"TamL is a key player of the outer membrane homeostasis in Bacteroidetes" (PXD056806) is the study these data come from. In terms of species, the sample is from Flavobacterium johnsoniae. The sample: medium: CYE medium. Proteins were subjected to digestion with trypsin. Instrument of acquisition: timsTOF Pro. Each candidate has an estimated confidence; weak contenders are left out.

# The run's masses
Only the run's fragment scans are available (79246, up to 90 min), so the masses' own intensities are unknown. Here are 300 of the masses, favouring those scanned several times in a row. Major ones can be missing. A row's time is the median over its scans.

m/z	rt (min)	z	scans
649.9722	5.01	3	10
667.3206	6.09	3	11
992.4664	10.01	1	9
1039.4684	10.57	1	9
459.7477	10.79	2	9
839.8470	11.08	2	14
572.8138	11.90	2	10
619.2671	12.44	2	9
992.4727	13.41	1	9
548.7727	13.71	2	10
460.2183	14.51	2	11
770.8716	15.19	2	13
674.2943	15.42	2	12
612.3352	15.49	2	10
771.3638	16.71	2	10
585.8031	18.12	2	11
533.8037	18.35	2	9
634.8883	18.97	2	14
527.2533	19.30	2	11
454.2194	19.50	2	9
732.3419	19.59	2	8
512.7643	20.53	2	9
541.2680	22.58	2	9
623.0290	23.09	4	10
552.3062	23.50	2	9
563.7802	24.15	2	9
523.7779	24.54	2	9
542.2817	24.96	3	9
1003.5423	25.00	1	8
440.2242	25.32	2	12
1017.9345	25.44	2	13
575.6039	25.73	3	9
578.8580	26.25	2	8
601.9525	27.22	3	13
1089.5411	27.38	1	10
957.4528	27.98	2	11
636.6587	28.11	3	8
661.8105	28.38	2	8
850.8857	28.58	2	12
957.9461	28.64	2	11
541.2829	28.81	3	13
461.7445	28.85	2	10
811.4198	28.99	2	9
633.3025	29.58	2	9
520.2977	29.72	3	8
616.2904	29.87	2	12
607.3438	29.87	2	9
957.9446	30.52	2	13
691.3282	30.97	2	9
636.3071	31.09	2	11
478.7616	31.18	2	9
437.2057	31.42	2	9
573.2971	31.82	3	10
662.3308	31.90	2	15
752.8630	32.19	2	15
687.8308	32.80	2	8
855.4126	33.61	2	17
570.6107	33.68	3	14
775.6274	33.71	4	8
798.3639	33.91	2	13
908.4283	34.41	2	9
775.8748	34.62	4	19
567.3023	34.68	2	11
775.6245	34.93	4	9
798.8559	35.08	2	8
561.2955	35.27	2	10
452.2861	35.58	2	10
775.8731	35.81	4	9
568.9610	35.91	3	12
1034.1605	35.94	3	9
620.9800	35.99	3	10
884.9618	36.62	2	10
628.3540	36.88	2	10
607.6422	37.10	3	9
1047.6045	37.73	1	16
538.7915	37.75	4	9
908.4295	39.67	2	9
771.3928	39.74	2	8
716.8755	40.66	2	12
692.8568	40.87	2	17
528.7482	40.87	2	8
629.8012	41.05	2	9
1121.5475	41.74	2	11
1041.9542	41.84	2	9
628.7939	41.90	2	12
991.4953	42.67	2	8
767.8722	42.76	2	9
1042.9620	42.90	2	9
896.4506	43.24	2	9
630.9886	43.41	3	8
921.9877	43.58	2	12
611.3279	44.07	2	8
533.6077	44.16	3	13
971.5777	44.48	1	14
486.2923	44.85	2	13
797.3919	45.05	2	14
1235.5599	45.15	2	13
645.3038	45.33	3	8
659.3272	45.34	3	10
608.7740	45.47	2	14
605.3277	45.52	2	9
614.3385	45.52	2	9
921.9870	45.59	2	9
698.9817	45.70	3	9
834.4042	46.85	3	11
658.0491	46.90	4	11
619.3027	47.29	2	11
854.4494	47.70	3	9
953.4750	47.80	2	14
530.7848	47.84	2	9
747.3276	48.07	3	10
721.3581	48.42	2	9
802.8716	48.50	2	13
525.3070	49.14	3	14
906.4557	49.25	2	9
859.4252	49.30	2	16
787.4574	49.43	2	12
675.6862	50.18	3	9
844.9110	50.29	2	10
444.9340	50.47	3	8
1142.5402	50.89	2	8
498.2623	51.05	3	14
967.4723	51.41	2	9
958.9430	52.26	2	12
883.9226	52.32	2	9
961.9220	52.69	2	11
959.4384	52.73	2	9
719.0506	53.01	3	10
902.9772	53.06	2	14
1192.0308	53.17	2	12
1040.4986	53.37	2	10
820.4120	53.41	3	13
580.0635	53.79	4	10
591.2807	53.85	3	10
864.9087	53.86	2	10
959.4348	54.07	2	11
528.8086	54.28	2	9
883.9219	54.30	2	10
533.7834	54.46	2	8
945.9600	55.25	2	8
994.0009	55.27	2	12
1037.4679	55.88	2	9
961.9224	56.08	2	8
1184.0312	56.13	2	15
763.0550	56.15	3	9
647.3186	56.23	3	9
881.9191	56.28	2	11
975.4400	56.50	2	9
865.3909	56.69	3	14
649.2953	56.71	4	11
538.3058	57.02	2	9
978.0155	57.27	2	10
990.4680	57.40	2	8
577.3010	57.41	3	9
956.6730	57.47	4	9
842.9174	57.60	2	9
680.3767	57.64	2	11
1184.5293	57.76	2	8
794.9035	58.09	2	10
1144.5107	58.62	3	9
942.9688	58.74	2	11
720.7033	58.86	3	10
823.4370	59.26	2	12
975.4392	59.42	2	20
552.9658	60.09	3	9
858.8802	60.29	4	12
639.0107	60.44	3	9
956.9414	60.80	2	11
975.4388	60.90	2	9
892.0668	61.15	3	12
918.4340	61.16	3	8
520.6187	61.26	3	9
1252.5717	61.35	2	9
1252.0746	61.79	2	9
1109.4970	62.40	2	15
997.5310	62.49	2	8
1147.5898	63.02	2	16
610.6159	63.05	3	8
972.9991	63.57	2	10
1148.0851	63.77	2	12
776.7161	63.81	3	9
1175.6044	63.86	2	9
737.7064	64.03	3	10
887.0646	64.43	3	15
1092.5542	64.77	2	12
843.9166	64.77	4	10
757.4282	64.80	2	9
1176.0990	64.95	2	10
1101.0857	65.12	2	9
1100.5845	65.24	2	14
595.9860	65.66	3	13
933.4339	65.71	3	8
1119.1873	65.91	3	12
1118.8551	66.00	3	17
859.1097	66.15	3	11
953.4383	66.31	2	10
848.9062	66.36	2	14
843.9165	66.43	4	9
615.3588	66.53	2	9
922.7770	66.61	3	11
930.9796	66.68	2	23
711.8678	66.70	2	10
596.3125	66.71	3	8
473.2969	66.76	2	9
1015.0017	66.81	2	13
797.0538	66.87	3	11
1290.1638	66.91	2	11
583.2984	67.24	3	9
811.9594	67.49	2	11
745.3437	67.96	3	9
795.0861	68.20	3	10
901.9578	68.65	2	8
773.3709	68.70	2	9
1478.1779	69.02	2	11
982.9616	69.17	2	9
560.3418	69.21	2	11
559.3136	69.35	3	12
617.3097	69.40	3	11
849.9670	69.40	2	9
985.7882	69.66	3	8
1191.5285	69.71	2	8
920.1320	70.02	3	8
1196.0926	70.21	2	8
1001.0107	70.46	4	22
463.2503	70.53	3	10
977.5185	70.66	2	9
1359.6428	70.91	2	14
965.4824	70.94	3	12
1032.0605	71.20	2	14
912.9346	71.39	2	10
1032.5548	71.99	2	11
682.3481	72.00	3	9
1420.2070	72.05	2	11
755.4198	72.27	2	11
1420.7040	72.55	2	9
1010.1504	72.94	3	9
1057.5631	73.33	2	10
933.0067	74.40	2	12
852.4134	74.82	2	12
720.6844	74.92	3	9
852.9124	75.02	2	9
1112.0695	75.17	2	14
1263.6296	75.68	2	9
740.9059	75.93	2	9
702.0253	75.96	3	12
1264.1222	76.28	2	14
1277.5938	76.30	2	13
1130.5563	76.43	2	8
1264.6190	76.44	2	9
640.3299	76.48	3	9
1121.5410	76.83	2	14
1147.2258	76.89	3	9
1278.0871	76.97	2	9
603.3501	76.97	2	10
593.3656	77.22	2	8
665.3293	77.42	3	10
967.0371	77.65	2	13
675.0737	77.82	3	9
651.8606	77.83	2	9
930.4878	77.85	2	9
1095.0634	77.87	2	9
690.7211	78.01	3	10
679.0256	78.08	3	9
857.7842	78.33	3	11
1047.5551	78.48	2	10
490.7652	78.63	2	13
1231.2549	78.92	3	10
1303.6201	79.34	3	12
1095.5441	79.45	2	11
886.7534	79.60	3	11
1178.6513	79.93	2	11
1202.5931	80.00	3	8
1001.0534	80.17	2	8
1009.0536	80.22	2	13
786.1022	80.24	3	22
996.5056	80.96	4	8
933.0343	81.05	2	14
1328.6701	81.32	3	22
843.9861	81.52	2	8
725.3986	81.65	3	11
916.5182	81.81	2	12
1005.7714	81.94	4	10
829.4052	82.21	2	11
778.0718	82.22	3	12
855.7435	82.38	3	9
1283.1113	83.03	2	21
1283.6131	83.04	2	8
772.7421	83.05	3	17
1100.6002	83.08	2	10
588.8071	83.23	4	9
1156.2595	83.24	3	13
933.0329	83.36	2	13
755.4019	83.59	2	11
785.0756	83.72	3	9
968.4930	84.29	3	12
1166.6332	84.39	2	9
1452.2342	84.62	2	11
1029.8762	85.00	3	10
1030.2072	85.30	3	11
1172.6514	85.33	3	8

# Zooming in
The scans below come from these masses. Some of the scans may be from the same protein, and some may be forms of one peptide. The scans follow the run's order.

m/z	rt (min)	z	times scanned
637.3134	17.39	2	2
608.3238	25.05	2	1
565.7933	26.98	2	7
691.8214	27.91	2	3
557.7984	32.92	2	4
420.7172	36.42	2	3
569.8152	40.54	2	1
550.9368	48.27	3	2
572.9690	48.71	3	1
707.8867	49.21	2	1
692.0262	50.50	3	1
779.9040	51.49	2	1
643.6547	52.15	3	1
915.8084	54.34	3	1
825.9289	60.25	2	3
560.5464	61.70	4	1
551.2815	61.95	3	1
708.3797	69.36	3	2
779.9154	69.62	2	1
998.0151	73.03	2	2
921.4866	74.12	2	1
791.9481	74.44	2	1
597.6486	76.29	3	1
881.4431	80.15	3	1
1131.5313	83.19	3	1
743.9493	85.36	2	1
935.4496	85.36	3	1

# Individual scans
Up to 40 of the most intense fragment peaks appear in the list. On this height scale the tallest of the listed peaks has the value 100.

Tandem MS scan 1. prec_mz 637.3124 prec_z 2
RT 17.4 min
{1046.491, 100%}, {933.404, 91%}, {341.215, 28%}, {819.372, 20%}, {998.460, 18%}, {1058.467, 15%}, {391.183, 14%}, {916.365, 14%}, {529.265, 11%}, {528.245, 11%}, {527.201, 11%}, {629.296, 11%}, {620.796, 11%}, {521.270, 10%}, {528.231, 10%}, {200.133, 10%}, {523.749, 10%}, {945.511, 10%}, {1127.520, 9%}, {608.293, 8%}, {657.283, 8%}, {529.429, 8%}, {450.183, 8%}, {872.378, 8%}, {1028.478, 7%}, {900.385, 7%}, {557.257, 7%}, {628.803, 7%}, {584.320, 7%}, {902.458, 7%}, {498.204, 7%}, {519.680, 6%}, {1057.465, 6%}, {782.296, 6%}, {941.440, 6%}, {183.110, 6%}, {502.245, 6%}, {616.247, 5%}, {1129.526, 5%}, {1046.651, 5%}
What each peak is: y3 (391.183); y4 (528.245); y6 (819.372); y7 (933.404); y8 (1046.491); y8++ (523.749); b3 (341.215); b8 (998.460); b9 (1127.520); y7-NH3 (916.365); y8-H2O (1028.478); p-NH3++ (628.803)
Sequence: NIINQYHDEK (99%)

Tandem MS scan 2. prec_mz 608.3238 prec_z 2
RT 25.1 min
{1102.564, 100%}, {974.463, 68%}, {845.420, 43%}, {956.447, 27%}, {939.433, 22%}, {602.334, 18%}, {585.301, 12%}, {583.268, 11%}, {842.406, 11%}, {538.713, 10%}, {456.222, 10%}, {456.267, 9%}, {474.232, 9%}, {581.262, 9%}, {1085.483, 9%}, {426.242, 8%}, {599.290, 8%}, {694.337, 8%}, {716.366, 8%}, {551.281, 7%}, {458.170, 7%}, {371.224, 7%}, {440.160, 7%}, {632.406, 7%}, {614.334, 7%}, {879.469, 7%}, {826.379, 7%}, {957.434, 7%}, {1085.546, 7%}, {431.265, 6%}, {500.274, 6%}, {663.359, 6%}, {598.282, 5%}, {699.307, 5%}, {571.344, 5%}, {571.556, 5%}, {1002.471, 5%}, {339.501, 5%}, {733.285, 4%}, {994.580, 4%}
What each peak is: y5 (602.334); y6 (716.366); y7 (845.420); y8 (974.463); y9 (1102.564); b3 (371.224); b4 (500.274); b7 (842.406); b8 (956.447); y5-NH3 (585.301); y8-NH3 (957.434); y9-NH3 (1085.546); b6-NH3 (694.337); b8-NH3 (939.433)
Sequence: LKEENPMNIK (99%)

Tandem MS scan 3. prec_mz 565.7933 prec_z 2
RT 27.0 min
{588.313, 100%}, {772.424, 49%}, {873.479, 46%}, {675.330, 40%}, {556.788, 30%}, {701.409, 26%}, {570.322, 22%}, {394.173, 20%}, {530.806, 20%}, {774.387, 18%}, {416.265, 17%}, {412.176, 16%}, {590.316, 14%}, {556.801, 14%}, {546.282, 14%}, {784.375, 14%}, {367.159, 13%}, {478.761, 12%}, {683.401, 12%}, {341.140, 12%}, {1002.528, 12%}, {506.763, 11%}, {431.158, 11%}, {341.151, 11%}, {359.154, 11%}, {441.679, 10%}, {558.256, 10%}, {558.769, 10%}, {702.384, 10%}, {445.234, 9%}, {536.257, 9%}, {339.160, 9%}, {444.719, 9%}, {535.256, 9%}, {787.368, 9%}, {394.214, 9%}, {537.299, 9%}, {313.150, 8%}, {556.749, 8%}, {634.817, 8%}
What each peak is: y5 (570.322); y6 (683.401); y9 (1002.528); b4-NH3 (431.158); p-H2O++ (556.788)
Sequence: QAM[Oxidation]TLPTQPK (90%)

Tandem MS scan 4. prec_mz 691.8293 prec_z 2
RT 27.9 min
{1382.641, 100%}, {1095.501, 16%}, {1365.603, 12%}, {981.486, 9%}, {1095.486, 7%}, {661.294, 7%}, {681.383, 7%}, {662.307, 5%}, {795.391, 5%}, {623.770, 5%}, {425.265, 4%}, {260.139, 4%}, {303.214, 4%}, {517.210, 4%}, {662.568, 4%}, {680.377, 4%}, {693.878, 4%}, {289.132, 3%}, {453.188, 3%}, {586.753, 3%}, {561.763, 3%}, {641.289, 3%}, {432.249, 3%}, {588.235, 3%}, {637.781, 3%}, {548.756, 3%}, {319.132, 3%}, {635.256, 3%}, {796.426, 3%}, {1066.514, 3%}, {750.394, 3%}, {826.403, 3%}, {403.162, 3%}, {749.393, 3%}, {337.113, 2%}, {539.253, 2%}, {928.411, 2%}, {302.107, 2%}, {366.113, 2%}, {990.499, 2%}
What each peak is: y2 (303.214); y3 (432.249); y5 (680.377); y6 (795.391); y9 (1095.501); y10++ (641.289); b3 (403.162); b4 (517.210); b5 (588.235); y9-H2O++ (539.253); a2 (260.139)
Sequence: TWDNADTFEKR (90%)

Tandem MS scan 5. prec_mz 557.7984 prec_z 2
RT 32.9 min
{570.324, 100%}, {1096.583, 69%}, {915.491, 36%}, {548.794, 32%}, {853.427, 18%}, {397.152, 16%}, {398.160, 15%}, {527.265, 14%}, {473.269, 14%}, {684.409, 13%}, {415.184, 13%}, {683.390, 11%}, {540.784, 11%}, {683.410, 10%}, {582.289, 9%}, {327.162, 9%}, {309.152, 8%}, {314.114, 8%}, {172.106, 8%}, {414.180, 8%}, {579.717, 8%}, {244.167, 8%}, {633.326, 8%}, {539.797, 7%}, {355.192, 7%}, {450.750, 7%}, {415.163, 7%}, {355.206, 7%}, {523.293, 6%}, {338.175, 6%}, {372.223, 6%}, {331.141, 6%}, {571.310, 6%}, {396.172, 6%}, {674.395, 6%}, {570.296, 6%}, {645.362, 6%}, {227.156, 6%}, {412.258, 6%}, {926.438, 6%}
What each peak is: y2 (244.167); y3 (372.223); y4 (473.269); y5 (570.324); y6 (683.410); y8 (915.491); b3 (331.141); y3-NH3 (355.192); b3-NH3 (314.114); b4-H2O (414.180); b4-NH3 (415.163); b5-H2O (527.265); b8-H2O (853.427); a2 (172.106); p-H2O++ (548.794); internal-PTQ-H2O (309.152); internal-PTQ (327.162)
Sequence: QAMTLPTQPK (99%)

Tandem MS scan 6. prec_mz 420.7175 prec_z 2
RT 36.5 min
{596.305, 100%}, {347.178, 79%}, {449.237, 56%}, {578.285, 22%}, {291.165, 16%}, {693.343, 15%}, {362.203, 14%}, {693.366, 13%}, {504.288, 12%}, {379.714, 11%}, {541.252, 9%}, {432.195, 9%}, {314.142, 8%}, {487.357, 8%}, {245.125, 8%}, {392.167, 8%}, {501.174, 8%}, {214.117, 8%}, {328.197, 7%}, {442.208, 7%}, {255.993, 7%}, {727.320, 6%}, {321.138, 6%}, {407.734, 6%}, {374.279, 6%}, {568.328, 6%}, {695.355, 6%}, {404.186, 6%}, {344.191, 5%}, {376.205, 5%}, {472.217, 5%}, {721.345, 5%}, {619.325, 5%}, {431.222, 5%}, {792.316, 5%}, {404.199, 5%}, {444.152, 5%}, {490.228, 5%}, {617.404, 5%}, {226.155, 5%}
What each peak is: y3 (291.165); y4 (362.203); y5 (449.237); y6 (596.305); y7 (693.366); y7++ (347.178); b2 (245.125); y4-H2O (344.191); y5-H2O (431.222); y6-H2O (578.285); internal-PFSAS (490.228)
Sequence: FPFSASGK (99%)

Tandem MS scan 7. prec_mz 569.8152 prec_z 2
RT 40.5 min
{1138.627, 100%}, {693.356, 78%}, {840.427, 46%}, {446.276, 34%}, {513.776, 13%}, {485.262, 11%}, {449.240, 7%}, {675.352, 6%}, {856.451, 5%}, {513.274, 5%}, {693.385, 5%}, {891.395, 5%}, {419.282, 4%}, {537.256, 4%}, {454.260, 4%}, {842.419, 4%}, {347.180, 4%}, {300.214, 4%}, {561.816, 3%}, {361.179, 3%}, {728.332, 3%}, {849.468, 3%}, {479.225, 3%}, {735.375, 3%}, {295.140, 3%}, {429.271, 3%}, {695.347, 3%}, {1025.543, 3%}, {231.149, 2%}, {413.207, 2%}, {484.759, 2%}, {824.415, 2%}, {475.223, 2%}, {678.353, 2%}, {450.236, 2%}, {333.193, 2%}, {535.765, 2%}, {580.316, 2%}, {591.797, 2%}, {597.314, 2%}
Against scan 6, the neutral mass is about 298.20 Da heavier. The peaks in common include scan 6's y5, y7 and y7++.
What each peak is: y5 (449.240); y7 (693.356); y7++ (347.180); y8 (840.427); y9++ (484.759); y10 (1025.543); y10++ (513.274); b4 (446.276); y7-H2O (675.352); p (1138.627); internal-GKF (333.193); internal-FPFS (479.225)
Sequence: IGKFPFSASGK (99%)

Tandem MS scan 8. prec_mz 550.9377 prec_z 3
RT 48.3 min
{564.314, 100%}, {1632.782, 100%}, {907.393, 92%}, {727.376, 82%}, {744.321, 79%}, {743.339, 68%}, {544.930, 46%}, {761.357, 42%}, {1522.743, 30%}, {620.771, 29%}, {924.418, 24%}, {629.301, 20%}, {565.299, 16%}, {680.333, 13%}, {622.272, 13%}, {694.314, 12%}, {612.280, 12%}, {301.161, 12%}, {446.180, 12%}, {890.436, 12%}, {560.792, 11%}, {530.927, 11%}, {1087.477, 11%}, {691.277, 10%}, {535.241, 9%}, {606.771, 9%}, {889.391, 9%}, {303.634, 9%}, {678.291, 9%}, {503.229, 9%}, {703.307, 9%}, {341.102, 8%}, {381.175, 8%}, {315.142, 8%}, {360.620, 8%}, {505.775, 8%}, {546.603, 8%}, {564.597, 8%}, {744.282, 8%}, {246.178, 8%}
What each peak is: y2 (246.178); y5 (564.314); y6 (727.376); y7 (890.436); y8++ (503.229); y11++ (680.333); y12 (1522.743); b6 (761.357); b6++ (381.175); b7 (924.418); b8 (1087.477); b11++ (703.307); b5-NH3 (629.301); b6-H2O (743.339); b6-NH3 (744.321); b7-NH3 (907.393); b8-H2O++ (535.241); b10-H2O++ (620.771); b11-H2O++ (694.314); p-H2O+++ (544.930)
Sequence: QYRPTDYYGNFVK (99%)

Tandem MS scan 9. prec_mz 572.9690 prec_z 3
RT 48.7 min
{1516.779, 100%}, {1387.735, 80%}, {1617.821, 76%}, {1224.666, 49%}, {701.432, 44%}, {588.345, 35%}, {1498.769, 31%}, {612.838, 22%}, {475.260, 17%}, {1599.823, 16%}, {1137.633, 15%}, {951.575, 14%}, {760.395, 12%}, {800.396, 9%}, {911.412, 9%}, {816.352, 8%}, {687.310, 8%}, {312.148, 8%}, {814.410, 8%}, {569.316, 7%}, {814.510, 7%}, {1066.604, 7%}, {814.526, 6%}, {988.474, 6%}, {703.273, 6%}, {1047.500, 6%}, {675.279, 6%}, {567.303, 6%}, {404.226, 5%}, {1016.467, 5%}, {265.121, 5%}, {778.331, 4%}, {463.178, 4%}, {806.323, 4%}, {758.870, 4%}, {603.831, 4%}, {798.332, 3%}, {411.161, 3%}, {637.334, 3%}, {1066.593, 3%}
What each peak is: y4 (404.226); y5 (475.260); y6 (588.345); y7 (701.432); y8 (814.510); y9 (951.575); y10 (1066.604); y11 (1137.633); y11++ (569.316); y12 (1224.666); y12++ (612.838); y13 (1387.735); y14 (1516.779); y15 (1617.821); b9 (1016.467); y12-H2O++ (603.831); y14-H2O (1498.769); y15-H2O (1599.823); y15-H2O++ (800.396); a9 (988.474); p-NH3+++ (567.303); internal-SADH (411.161)
Sequence: VTEYSADHIIIATGAR (99%)

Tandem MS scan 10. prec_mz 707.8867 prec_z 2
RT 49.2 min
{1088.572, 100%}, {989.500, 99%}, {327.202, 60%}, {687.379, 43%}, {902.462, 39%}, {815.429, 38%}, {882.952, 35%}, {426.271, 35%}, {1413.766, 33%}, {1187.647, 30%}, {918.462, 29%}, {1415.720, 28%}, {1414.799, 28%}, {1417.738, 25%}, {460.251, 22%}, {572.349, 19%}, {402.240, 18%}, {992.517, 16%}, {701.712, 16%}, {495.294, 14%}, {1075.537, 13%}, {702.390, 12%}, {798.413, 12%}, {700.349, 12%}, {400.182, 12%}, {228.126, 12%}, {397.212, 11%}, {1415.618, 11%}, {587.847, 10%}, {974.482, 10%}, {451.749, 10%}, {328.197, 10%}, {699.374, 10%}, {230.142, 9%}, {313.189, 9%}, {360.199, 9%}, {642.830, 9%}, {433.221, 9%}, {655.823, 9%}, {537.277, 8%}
What each peak is: y3 (402.240); y5 (572.349); y6 (687.379); y7 (815.429); y8 (902.462); y9 (989.500); y10 (1088.572); y11 (1187.647); b3 (327.202); b4 (426.271); y7-NH3 (798.413); b5-H2O (495.294); p-NH3++ (699.374)
Sequence: NLVVSSQN[Deamidated]GIQVR (99%)

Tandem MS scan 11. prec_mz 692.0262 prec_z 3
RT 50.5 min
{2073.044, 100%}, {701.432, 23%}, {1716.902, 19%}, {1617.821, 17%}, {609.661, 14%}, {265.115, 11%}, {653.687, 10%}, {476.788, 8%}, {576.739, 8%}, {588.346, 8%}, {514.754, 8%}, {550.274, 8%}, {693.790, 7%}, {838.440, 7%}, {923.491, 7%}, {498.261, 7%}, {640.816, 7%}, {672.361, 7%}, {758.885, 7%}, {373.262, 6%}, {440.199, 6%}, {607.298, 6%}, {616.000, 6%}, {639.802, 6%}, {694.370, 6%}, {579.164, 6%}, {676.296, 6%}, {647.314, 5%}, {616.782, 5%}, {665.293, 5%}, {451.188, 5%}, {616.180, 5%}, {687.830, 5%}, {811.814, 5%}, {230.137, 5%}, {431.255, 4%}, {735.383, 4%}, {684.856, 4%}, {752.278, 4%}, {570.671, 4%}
Compared with scan 9, the neutral mass is about 357.17 Da heavier. Recurring here: scan 9's y6, y7 and y15.
What each peak is: y6 (588.346); y7 (701.432); y13++ (694.370); y14++ (758.885); y15 (1617.821); y16 (1716.902)
Sequence: DNKVTEYSADHIIIATGAR (90%)

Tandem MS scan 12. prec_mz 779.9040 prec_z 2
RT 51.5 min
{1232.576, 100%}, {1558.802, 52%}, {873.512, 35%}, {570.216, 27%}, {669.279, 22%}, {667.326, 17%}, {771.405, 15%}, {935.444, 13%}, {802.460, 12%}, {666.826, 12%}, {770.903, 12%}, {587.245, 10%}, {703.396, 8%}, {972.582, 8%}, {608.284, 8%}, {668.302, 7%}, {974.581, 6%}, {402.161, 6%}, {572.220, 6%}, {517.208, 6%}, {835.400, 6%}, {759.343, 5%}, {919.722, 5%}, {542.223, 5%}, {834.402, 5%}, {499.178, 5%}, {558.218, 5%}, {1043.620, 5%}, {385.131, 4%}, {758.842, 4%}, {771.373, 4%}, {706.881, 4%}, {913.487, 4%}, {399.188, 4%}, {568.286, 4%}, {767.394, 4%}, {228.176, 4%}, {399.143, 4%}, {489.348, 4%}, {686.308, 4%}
What each peak is: y6 (703.396); y7 (802.460); y8 (873.512); y9 (972.582); y10 (1043.620); b4 (402.161); b6 (587.245); b7 (686.308); y14-H2O++ (706.881); b4-NH3 (385.131); b5-NH3 (499.178); b6-NH3 (570.216); b7-H2O (668.302); b7-NH3 (669.279); p-H2O++ (770.903); p-NH3++ (771.405); p (1558.802)
Sequence: QSDANAVAVSEQLVK (90%)

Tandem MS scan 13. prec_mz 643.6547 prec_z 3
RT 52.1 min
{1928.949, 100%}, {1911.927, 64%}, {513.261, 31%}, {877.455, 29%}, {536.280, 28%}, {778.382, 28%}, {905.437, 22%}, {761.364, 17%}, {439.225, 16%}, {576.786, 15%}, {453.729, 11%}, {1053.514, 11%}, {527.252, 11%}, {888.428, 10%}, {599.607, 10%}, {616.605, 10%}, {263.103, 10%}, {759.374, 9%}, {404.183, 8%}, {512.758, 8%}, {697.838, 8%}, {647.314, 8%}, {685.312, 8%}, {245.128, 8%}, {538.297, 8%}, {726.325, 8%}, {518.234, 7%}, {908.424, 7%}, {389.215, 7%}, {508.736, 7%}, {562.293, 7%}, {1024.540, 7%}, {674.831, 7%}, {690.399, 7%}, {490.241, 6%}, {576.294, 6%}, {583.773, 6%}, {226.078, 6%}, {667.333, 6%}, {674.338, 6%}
What each peak is: y3 (389.215); y4 (536.280); y6 (778.382); y7 (877.455); y7++ (439.225); y8 (1024.540); y8++ (512.758); b8 (905.437); b10++ (576.294); y5-NH3 (647.314); y6-NH3 (761.364); b9-NH3++ (518.234); p (1928.949)
Sequence: KADKAEDFFVNQFQNK (90%)

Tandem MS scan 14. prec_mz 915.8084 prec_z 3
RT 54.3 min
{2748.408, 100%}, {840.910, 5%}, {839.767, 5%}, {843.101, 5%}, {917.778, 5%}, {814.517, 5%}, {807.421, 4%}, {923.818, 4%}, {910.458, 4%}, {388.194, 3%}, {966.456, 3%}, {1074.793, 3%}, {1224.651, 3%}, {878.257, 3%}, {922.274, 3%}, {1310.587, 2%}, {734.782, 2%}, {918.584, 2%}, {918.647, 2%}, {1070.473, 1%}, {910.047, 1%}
What each peak is: y8 (814.517); y12 (1224.651); y23+++ (839.767); b17++ (966.456)
Sequence: LDVTDKDNKVTEYSADHIIIATGAR (60%)

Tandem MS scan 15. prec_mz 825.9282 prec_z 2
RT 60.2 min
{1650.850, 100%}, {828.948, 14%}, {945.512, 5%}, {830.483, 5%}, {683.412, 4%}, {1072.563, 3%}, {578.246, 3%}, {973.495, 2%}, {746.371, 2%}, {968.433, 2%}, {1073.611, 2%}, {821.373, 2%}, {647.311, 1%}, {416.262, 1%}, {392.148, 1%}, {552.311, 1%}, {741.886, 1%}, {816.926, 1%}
What each peak is: y3 (416.262); y6 (683.412); y7 (830.483); y8 (945.512); y9 (1073.611); b5 (578.246); b7 (821.373); b8 (968.433); p-H2O++ (816.926); p (1650.850)
Sequence: VSEFDKDFPAVIQR (90%)

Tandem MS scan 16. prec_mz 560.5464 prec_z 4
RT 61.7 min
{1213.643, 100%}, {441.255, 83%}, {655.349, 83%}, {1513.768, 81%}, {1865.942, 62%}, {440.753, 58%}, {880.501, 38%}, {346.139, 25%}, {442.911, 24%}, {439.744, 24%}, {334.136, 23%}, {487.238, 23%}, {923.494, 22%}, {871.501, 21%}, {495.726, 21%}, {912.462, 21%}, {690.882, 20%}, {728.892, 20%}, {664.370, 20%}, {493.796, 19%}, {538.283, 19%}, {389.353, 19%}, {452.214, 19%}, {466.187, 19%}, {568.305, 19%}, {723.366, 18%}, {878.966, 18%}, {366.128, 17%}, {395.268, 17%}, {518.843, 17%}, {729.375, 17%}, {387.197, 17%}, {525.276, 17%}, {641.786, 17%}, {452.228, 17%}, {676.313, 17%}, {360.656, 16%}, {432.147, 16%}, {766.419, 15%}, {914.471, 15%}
What each peak is: y5 (655.349); y7 (880.501); y7++ (440.753); y10 (1213.643); y11+++ (442.911); y9-NH3++ (525.276); y17-H2O (1865.942); b8-H2O (766.419)
Sequence: LIEQGSVGEIFADPKHELTR (60%)

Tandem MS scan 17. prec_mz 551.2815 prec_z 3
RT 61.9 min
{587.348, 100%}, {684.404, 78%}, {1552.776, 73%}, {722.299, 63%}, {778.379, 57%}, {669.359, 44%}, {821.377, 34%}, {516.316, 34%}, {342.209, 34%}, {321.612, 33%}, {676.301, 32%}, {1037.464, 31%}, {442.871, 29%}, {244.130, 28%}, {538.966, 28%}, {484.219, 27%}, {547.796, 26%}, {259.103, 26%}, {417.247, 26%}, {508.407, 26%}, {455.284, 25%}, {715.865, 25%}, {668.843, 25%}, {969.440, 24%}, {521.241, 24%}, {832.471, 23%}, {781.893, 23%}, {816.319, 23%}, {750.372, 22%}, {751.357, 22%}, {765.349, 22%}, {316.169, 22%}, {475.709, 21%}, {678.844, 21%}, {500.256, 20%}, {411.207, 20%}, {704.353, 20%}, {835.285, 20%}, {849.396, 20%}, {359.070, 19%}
Against scan 15, the neutral mass is about 0.98 Da heavier. Recurring here: that scan's b7. Shifted by that mass: scan 15's y3 to 417.247, y6 to 684.404.
What each peak is: y3 (417.247); y4 (516.316); y5 (587.348); y6 (684.404); y11++ (668.843); y13 (1552.776); b7 (821.377); b8-H2O++ (475.709); internal-FPA (316.169)
Sequence: VSEFDKDFPAVIQ[Deamidated]R (98%)

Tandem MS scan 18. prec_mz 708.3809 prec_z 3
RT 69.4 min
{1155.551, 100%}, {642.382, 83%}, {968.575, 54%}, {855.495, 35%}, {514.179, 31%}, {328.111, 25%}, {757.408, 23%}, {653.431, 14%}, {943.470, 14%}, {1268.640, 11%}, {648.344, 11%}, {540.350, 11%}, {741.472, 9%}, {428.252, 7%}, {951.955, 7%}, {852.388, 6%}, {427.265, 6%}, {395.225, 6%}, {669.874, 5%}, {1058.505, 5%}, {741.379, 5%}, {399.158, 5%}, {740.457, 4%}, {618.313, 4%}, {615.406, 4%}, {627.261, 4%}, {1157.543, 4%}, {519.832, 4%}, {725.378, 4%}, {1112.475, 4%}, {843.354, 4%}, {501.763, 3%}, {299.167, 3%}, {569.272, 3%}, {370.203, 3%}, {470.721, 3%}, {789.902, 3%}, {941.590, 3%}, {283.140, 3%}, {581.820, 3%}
What each peak is: y6 (642.382); y7 (757.408); y9 (943.470); y10 (1058.505); y11 (1155.551); y12 (1268.640); b4 (427.265); b5 (540.350); b6 (653.431); b7 (740.457); b8 (855.495); b8++ (428.252); b9 (968.575); b12++ (648.344); b14++ (741.379); b15++ (789.902); y7-H2O++ (370.203); y11-H2O++ (569.272); b11-H2O++ (581.820); internal-PDD (328.111); internal-PPSL (395.225); internal-PDDAD (514.179)
Sequence: KINAILSDLPDDADPPSLTK (99%)

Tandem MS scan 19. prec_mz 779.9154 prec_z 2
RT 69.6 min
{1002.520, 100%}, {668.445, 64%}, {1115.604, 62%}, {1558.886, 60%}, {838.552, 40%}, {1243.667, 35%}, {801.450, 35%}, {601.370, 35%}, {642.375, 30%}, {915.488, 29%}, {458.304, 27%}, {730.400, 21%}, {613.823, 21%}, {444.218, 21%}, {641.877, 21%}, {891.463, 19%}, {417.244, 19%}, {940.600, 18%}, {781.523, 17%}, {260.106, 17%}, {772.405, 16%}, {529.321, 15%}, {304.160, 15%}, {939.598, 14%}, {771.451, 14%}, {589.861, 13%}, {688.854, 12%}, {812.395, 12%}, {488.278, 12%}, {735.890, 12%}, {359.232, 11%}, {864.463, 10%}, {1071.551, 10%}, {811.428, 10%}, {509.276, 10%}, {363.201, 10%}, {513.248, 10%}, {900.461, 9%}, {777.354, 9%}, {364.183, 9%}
What each peak is: y2 (304.160); y3 (417.244); y4 (488.278); y5 (601.370); y6 (730.400); y7 (801.450); y8 (915.488); y9 (1002.520); y10 (1115.604); y11 (1243.667); b10 (1071.551); y11-NH3++ (613.823); y13-NH3++ (735.890); b8-H2O (811.428); b8-NH3 (812.395); internal-MQ (260.106)
Sequence: ALMQLSNAELAIER (99%)
Likely also present: YISQQTGLPLVIAR (2+, m/z 779.95): y6 (668.445); y7 (781.523); y8 (838.552); y9 (939.598)

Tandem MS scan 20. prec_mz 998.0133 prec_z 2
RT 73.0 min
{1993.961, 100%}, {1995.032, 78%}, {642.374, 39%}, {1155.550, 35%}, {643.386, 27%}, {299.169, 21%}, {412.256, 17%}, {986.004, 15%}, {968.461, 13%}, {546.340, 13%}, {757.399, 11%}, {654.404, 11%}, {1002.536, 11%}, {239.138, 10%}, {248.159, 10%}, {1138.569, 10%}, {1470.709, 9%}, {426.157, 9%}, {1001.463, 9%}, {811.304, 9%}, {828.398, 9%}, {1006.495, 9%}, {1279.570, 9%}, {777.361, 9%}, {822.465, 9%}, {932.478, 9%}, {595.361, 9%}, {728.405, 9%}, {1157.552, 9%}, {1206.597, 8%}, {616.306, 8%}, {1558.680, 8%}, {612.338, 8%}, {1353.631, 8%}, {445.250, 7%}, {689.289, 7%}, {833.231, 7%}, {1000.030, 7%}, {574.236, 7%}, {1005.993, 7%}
Against scan 18, the neutral mass is about 128.11 Da lighter. Recurring here: scan 18's y6, y7 and y11.
What each peak is: y2 (248.159); y6 (642.374); y7 (757.399); y11 (1155.550); y14 (1470.709); b3 (299.169); b4 (412.256); b13 (1353.631); y18-H2O++ (932.478); b8-H2O (822.465)
Sequence: INAILSDLPDDADPPSLTK (90%)

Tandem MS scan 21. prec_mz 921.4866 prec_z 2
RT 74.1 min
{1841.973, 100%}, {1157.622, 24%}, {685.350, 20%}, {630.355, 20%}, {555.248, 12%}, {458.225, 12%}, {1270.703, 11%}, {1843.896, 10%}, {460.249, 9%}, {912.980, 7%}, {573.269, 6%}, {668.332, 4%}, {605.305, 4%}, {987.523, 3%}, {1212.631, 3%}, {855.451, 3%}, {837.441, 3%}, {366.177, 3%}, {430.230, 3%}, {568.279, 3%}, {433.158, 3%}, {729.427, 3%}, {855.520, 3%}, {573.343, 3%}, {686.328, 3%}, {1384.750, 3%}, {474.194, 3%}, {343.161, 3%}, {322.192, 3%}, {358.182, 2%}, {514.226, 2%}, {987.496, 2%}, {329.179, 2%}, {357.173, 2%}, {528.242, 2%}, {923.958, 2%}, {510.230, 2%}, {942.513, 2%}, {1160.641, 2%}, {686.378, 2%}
What each peak is: y4 (460.249); y5 (573.343); y6 (630.355); y7 (729.427); y9 (987.523); y11 (1157.622); y12 (1270.703); y13 (1384.750); b3 (329.179); b4 (458.225); b6 (685.350); b8 (855.451); b11 (1212.631); b5-NH3 (555.248); b6-NH3 (668.332); b8-H2O (837.441); a4 (430.230); p-NH3++ (912.980); p (1841.973)
Sequence: TNIENIGLEEVGIAVDR (99%)

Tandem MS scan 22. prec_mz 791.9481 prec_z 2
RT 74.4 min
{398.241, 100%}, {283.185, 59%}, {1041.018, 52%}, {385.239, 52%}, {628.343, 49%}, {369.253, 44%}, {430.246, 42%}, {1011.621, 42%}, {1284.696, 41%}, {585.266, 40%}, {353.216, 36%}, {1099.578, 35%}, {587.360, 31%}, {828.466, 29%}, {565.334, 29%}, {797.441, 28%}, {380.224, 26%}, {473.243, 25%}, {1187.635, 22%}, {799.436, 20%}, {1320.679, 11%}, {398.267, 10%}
What each peak is: y4 (398.241); y6 (628.343); y8 (828.466); y11 (1099.578); b4-H2O (353.216)
Sequence: IVSALDGVSLMVPPGK (90%)

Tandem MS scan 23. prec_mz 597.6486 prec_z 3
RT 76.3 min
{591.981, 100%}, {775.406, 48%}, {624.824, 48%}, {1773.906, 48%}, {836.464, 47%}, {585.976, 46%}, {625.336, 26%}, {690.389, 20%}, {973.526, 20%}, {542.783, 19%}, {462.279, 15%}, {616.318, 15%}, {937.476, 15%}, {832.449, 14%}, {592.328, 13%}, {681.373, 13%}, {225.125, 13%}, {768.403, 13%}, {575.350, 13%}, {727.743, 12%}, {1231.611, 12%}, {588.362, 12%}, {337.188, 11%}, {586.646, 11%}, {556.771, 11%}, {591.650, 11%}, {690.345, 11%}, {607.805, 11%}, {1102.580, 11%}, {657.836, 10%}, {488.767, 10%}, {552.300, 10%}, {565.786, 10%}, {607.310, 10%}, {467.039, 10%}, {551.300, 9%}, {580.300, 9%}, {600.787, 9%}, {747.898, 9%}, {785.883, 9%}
What each peak is: y5 (575.350); y7 (836.464); y8 (973.526); y9++ (551.300); y10++ (624.824); y11++ (681.373); y13++ (775.406); y10-NH3 (1231.611); y10-NH3++ (616.318); b2-NH3 (225.125); b8-H2O (937.476); b9-H2O++ (542.783); p-H2O+++ (591.650); p-NH3+++ (591.981)
Sequence: QIGMIFQHFNLLSSR (99%)

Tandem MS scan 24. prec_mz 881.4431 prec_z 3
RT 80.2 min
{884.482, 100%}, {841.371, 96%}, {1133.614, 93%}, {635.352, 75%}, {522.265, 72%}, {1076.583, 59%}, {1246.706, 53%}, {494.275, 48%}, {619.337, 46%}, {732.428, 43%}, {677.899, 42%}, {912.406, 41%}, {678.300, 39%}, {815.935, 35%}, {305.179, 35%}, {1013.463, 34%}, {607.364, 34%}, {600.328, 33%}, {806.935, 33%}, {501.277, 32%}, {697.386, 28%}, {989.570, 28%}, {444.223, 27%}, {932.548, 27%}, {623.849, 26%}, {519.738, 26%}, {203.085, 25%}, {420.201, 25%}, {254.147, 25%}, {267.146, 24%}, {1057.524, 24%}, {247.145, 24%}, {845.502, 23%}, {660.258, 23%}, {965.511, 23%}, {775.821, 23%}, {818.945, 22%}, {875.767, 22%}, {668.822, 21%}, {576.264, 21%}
What each peak is: y4 (420.201); y7 (678.300); y8 (841.371); y9 (912.406); y10 (1013.463); b2 (203.085); b5 (444.223); p-NH3+++ (875.767)
Sequence: MAALGLTLQTVGLTMQTAYSGNTDGK (90%)

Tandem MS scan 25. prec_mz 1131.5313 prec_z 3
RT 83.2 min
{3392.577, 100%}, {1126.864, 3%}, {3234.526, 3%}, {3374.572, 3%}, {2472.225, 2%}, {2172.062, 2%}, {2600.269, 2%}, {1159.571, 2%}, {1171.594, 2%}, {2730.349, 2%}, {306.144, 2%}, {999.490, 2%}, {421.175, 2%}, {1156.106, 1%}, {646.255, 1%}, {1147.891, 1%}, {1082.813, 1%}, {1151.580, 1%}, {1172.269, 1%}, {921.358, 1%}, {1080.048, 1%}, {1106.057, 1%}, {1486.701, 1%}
What each peak is: y21 (2472.225); y22 (2600.269); y25++ (1486.701); y27 (3234.526); b3 (306.144); b4 (421.175); b8 (921.358); b6-H2O (646.255); p (3392.577)
Sequence: SAFDDQEQYVLTSLGQNFVHYTMNELNTK (60%)

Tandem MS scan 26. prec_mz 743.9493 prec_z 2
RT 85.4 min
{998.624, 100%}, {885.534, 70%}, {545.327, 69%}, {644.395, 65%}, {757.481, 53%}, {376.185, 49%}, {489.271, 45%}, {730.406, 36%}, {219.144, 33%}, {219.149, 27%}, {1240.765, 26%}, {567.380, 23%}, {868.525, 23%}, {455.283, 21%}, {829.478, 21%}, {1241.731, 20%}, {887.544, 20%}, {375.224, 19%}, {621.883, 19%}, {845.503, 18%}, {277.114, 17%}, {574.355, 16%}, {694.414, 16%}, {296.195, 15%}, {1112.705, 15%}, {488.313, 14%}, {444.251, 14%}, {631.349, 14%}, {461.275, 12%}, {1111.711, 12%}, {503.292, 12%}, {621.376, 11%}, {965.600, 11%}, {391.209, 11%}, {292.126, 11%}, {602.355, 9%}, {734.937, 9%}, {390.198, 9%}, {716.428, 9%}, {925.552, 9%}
What each peak is: y3 (375.224); y4 (488.313); y5 (545.327); y6 (644.395); y7 (757.481); y8 (885.534); y9 (998.624); y10 (1111.711); y11 (1240.765); y12++ (694.414); b3 (376.185); b4 (489.271); b5 (602.355); b6 (730.406); y8-NH3 (868.525); b8-NH3 (925.552); a2 (219.149); a4 (461.275); p-H2O++ (734.937); y10 13C (1112.705)
Sequence: VFELLQLVGLVEK (99%)

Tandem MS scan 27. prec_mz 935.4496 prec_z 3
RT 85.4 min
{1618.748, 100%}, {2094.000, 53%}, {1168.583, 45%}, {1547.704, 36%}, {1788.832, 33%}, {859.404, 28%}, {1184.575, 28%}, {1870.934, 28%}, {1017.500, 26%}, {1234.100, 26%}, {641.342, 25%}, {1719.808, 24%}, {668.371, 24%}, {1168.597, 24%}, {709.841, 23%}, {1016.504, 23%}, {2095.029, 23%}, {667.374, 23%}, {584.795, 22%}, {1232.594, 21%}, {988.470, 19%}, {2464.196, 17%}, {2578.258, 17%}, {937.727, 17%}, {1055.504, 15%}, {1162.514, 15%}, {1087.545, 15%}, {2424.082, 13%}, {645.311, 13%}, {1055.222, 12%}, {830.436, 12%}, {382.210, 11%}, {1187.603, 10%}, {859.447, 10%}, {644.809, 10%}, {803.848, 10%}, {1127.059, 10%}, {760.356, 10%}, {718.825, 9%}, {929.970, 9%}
What each peak is: y6 (667.374); y7 (830.436); y9 (1016.504); y10 (1087.545); y23++ (1234.100); b9 (988.470); b13++ (709.841); b14 (1547.704); b15 (1618.748); b16++ (859.404); b17 (1788.832); b22++ (1162.514); y11-H2O (1168.597); y11-H2O++ (584.795); y9 13C (1017.500)
Sequence: SIHPHPTMSEAVMEAVADAYGEVIHL (90%)

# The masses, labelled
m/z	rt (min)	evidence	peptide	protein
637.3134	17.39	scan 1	NIINQYHDEK	Tyrosine--tRNA ligase (A5FEG7)
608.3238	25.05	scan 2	LKEENPMNIK	Tyrosine--tRNA ligase (A5FEG7)
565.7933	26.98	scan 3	QAM[Oxidation]TLPTQPK	Dihydrolipoyl dehydrogenase (A0A1M5IQ39)
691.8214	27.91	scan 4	TWDNADTFEKR	DUF4393 domain-containing protein (A5FBW8)
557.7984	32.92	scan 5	QAMTLPTQPK	Dihydrolipoyl dehydrogenase (A0A1M5IQ39)
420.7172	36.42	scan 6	FPFSASGK	Dihydrolipoyl dehydrogenase (A0A1M5IQ39)
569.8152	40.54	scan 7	IGKFPFSASGK	Dihydrolipoyl dehydrogenase (A0A1M5IQ39)
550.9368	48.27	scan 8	QYRPTDYYGNFVK	DUF4393 domain-containing protein (A5FBW8)
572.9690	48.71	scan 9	VTEYSADHIIIATGAR	Dihydrolipoyl dehydrogenase (A0A1M5IQ39)
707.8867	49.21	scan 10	NLVVSSQN[Deamidated]GIQVR	Acriflavin resistance protein (A5FKH7)
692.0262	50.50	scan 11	DNKVTEYSADHIIIATGAR	Dihydrolipoyl dehydrogenase (A0A1M5IQ39)
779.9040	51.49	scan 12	QSDANAVAVSEQLVK	Acriflavin resistance protein (A5FKH7)
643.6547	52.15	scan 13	KADKAEDFFVNQFQNK	Tyrosine--tRNA ligase (A5FEG7)
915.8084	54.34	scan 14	LDVTDKDNKVTEYSADHIIIATGAR (uncertain)	Dihydrolipoyl dehydrogenase (A0A1M5IQ39), if the peptide is right
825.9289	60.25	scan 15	VSEFDKDFPAVIQR	Dihydrolipoyl dehydrogenase (A0A1M5IQ39)
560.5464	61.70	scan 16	LIEQGSVGEIFADPKHELTR (uncertain)	ABC transporter, ATPase subunit (A5FCR6), if the peptide is right
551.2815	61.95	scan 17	VSEFDKDFPAVIQ[Deamidated]R	Dihydrolipoyl dehydrogenase (A0A1M5IQ39)
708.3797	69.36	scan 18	KINAILSDLPDDADPPSLTK	Acriflavin resistance protein (A5FKH7)
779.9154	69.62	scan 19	ALMQLSNAELAIER	ABC transporter, ATPase subunit (A5FCR6)
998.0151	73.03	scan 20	INAILSDLPDDADPPSLTK	Acriflavin resistance protein (A5FKH7)
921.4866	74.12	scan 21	TNIENIGLEEVGIAVDR	Dihydrolipoyl dehydrogenase (A0A1M5IQ39)
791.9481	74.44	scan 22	IVSALDGVSLMVPPGK	ABC transporter, ATPase subunit (A5FCR6)
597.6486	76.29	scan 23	QIGMIFQHFNLLSSR	ABC transporter, ATPase subunit (A5FCR6)
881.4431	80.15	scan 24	MAALGLTLQTVGLTMQTAYSGNTDGK	Acriflavin resistance protein (A5FKH7)
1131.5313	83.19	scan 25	SAFDDQEQYVLTSLGQNFVHYTMNELNTK (uncertain)	DUF4393 domain-containing protein (A5FBW8), if the peptide is right
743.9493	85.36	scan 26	VFELLQLVGLVEK	ABC transporter, ATPase subunit (A5FCR6)
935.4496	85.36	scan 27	SIHPHPTMSEAVMEAVADAYGEVIHL	Dihydrolipoyl dehydrogenase (A0A1M5IQ39)

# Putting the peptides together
- Scans 1, 2 and 13: 3 peptides of Tyrosine--tRNA ligase (Fjoh_3386, A5FEG7). These scans cover residues 278-287 and 293-318 of its 400 residues.
- Scans 3, 5, 6, 7, 9, 11, 15, 17, 21 and 27: 8 peptides of Dihydrolipoyl dehydrogenase (SAMN05444388_102205, A0A1M5IQ39). These scans cover residues 71-84, 126-144, 163-172, 271-287, 372-382 and 437-462 of its 462 residues. Scan 14 may belong here too.
- Scans 4 and 8: 2 peptides of DUF4393 domain-containing protein (Fjoh_4287, A5FBW8). These scans cover residues 119-129 and 216-228 of its 272 residues. Scan 25 may belong here too.
- Scans 10, 12, 18, 20 and 24: 5 peptides of Acriflavin resistance protein (Fjoh_1268, A5FKH7). These scans cover residues 111-130, 241-253, 286-300 and 726-751 of its 1058 residues.
- Scans 19, 22, 23 and 26: 4 peptides of ABC transporter, ATPase subunit (Fjoh_3986, A5FCR6). These scans cover residues 17-32, 68-81, 83-97 and 121-133 of its 343 residues. Scan 16 may belong here too.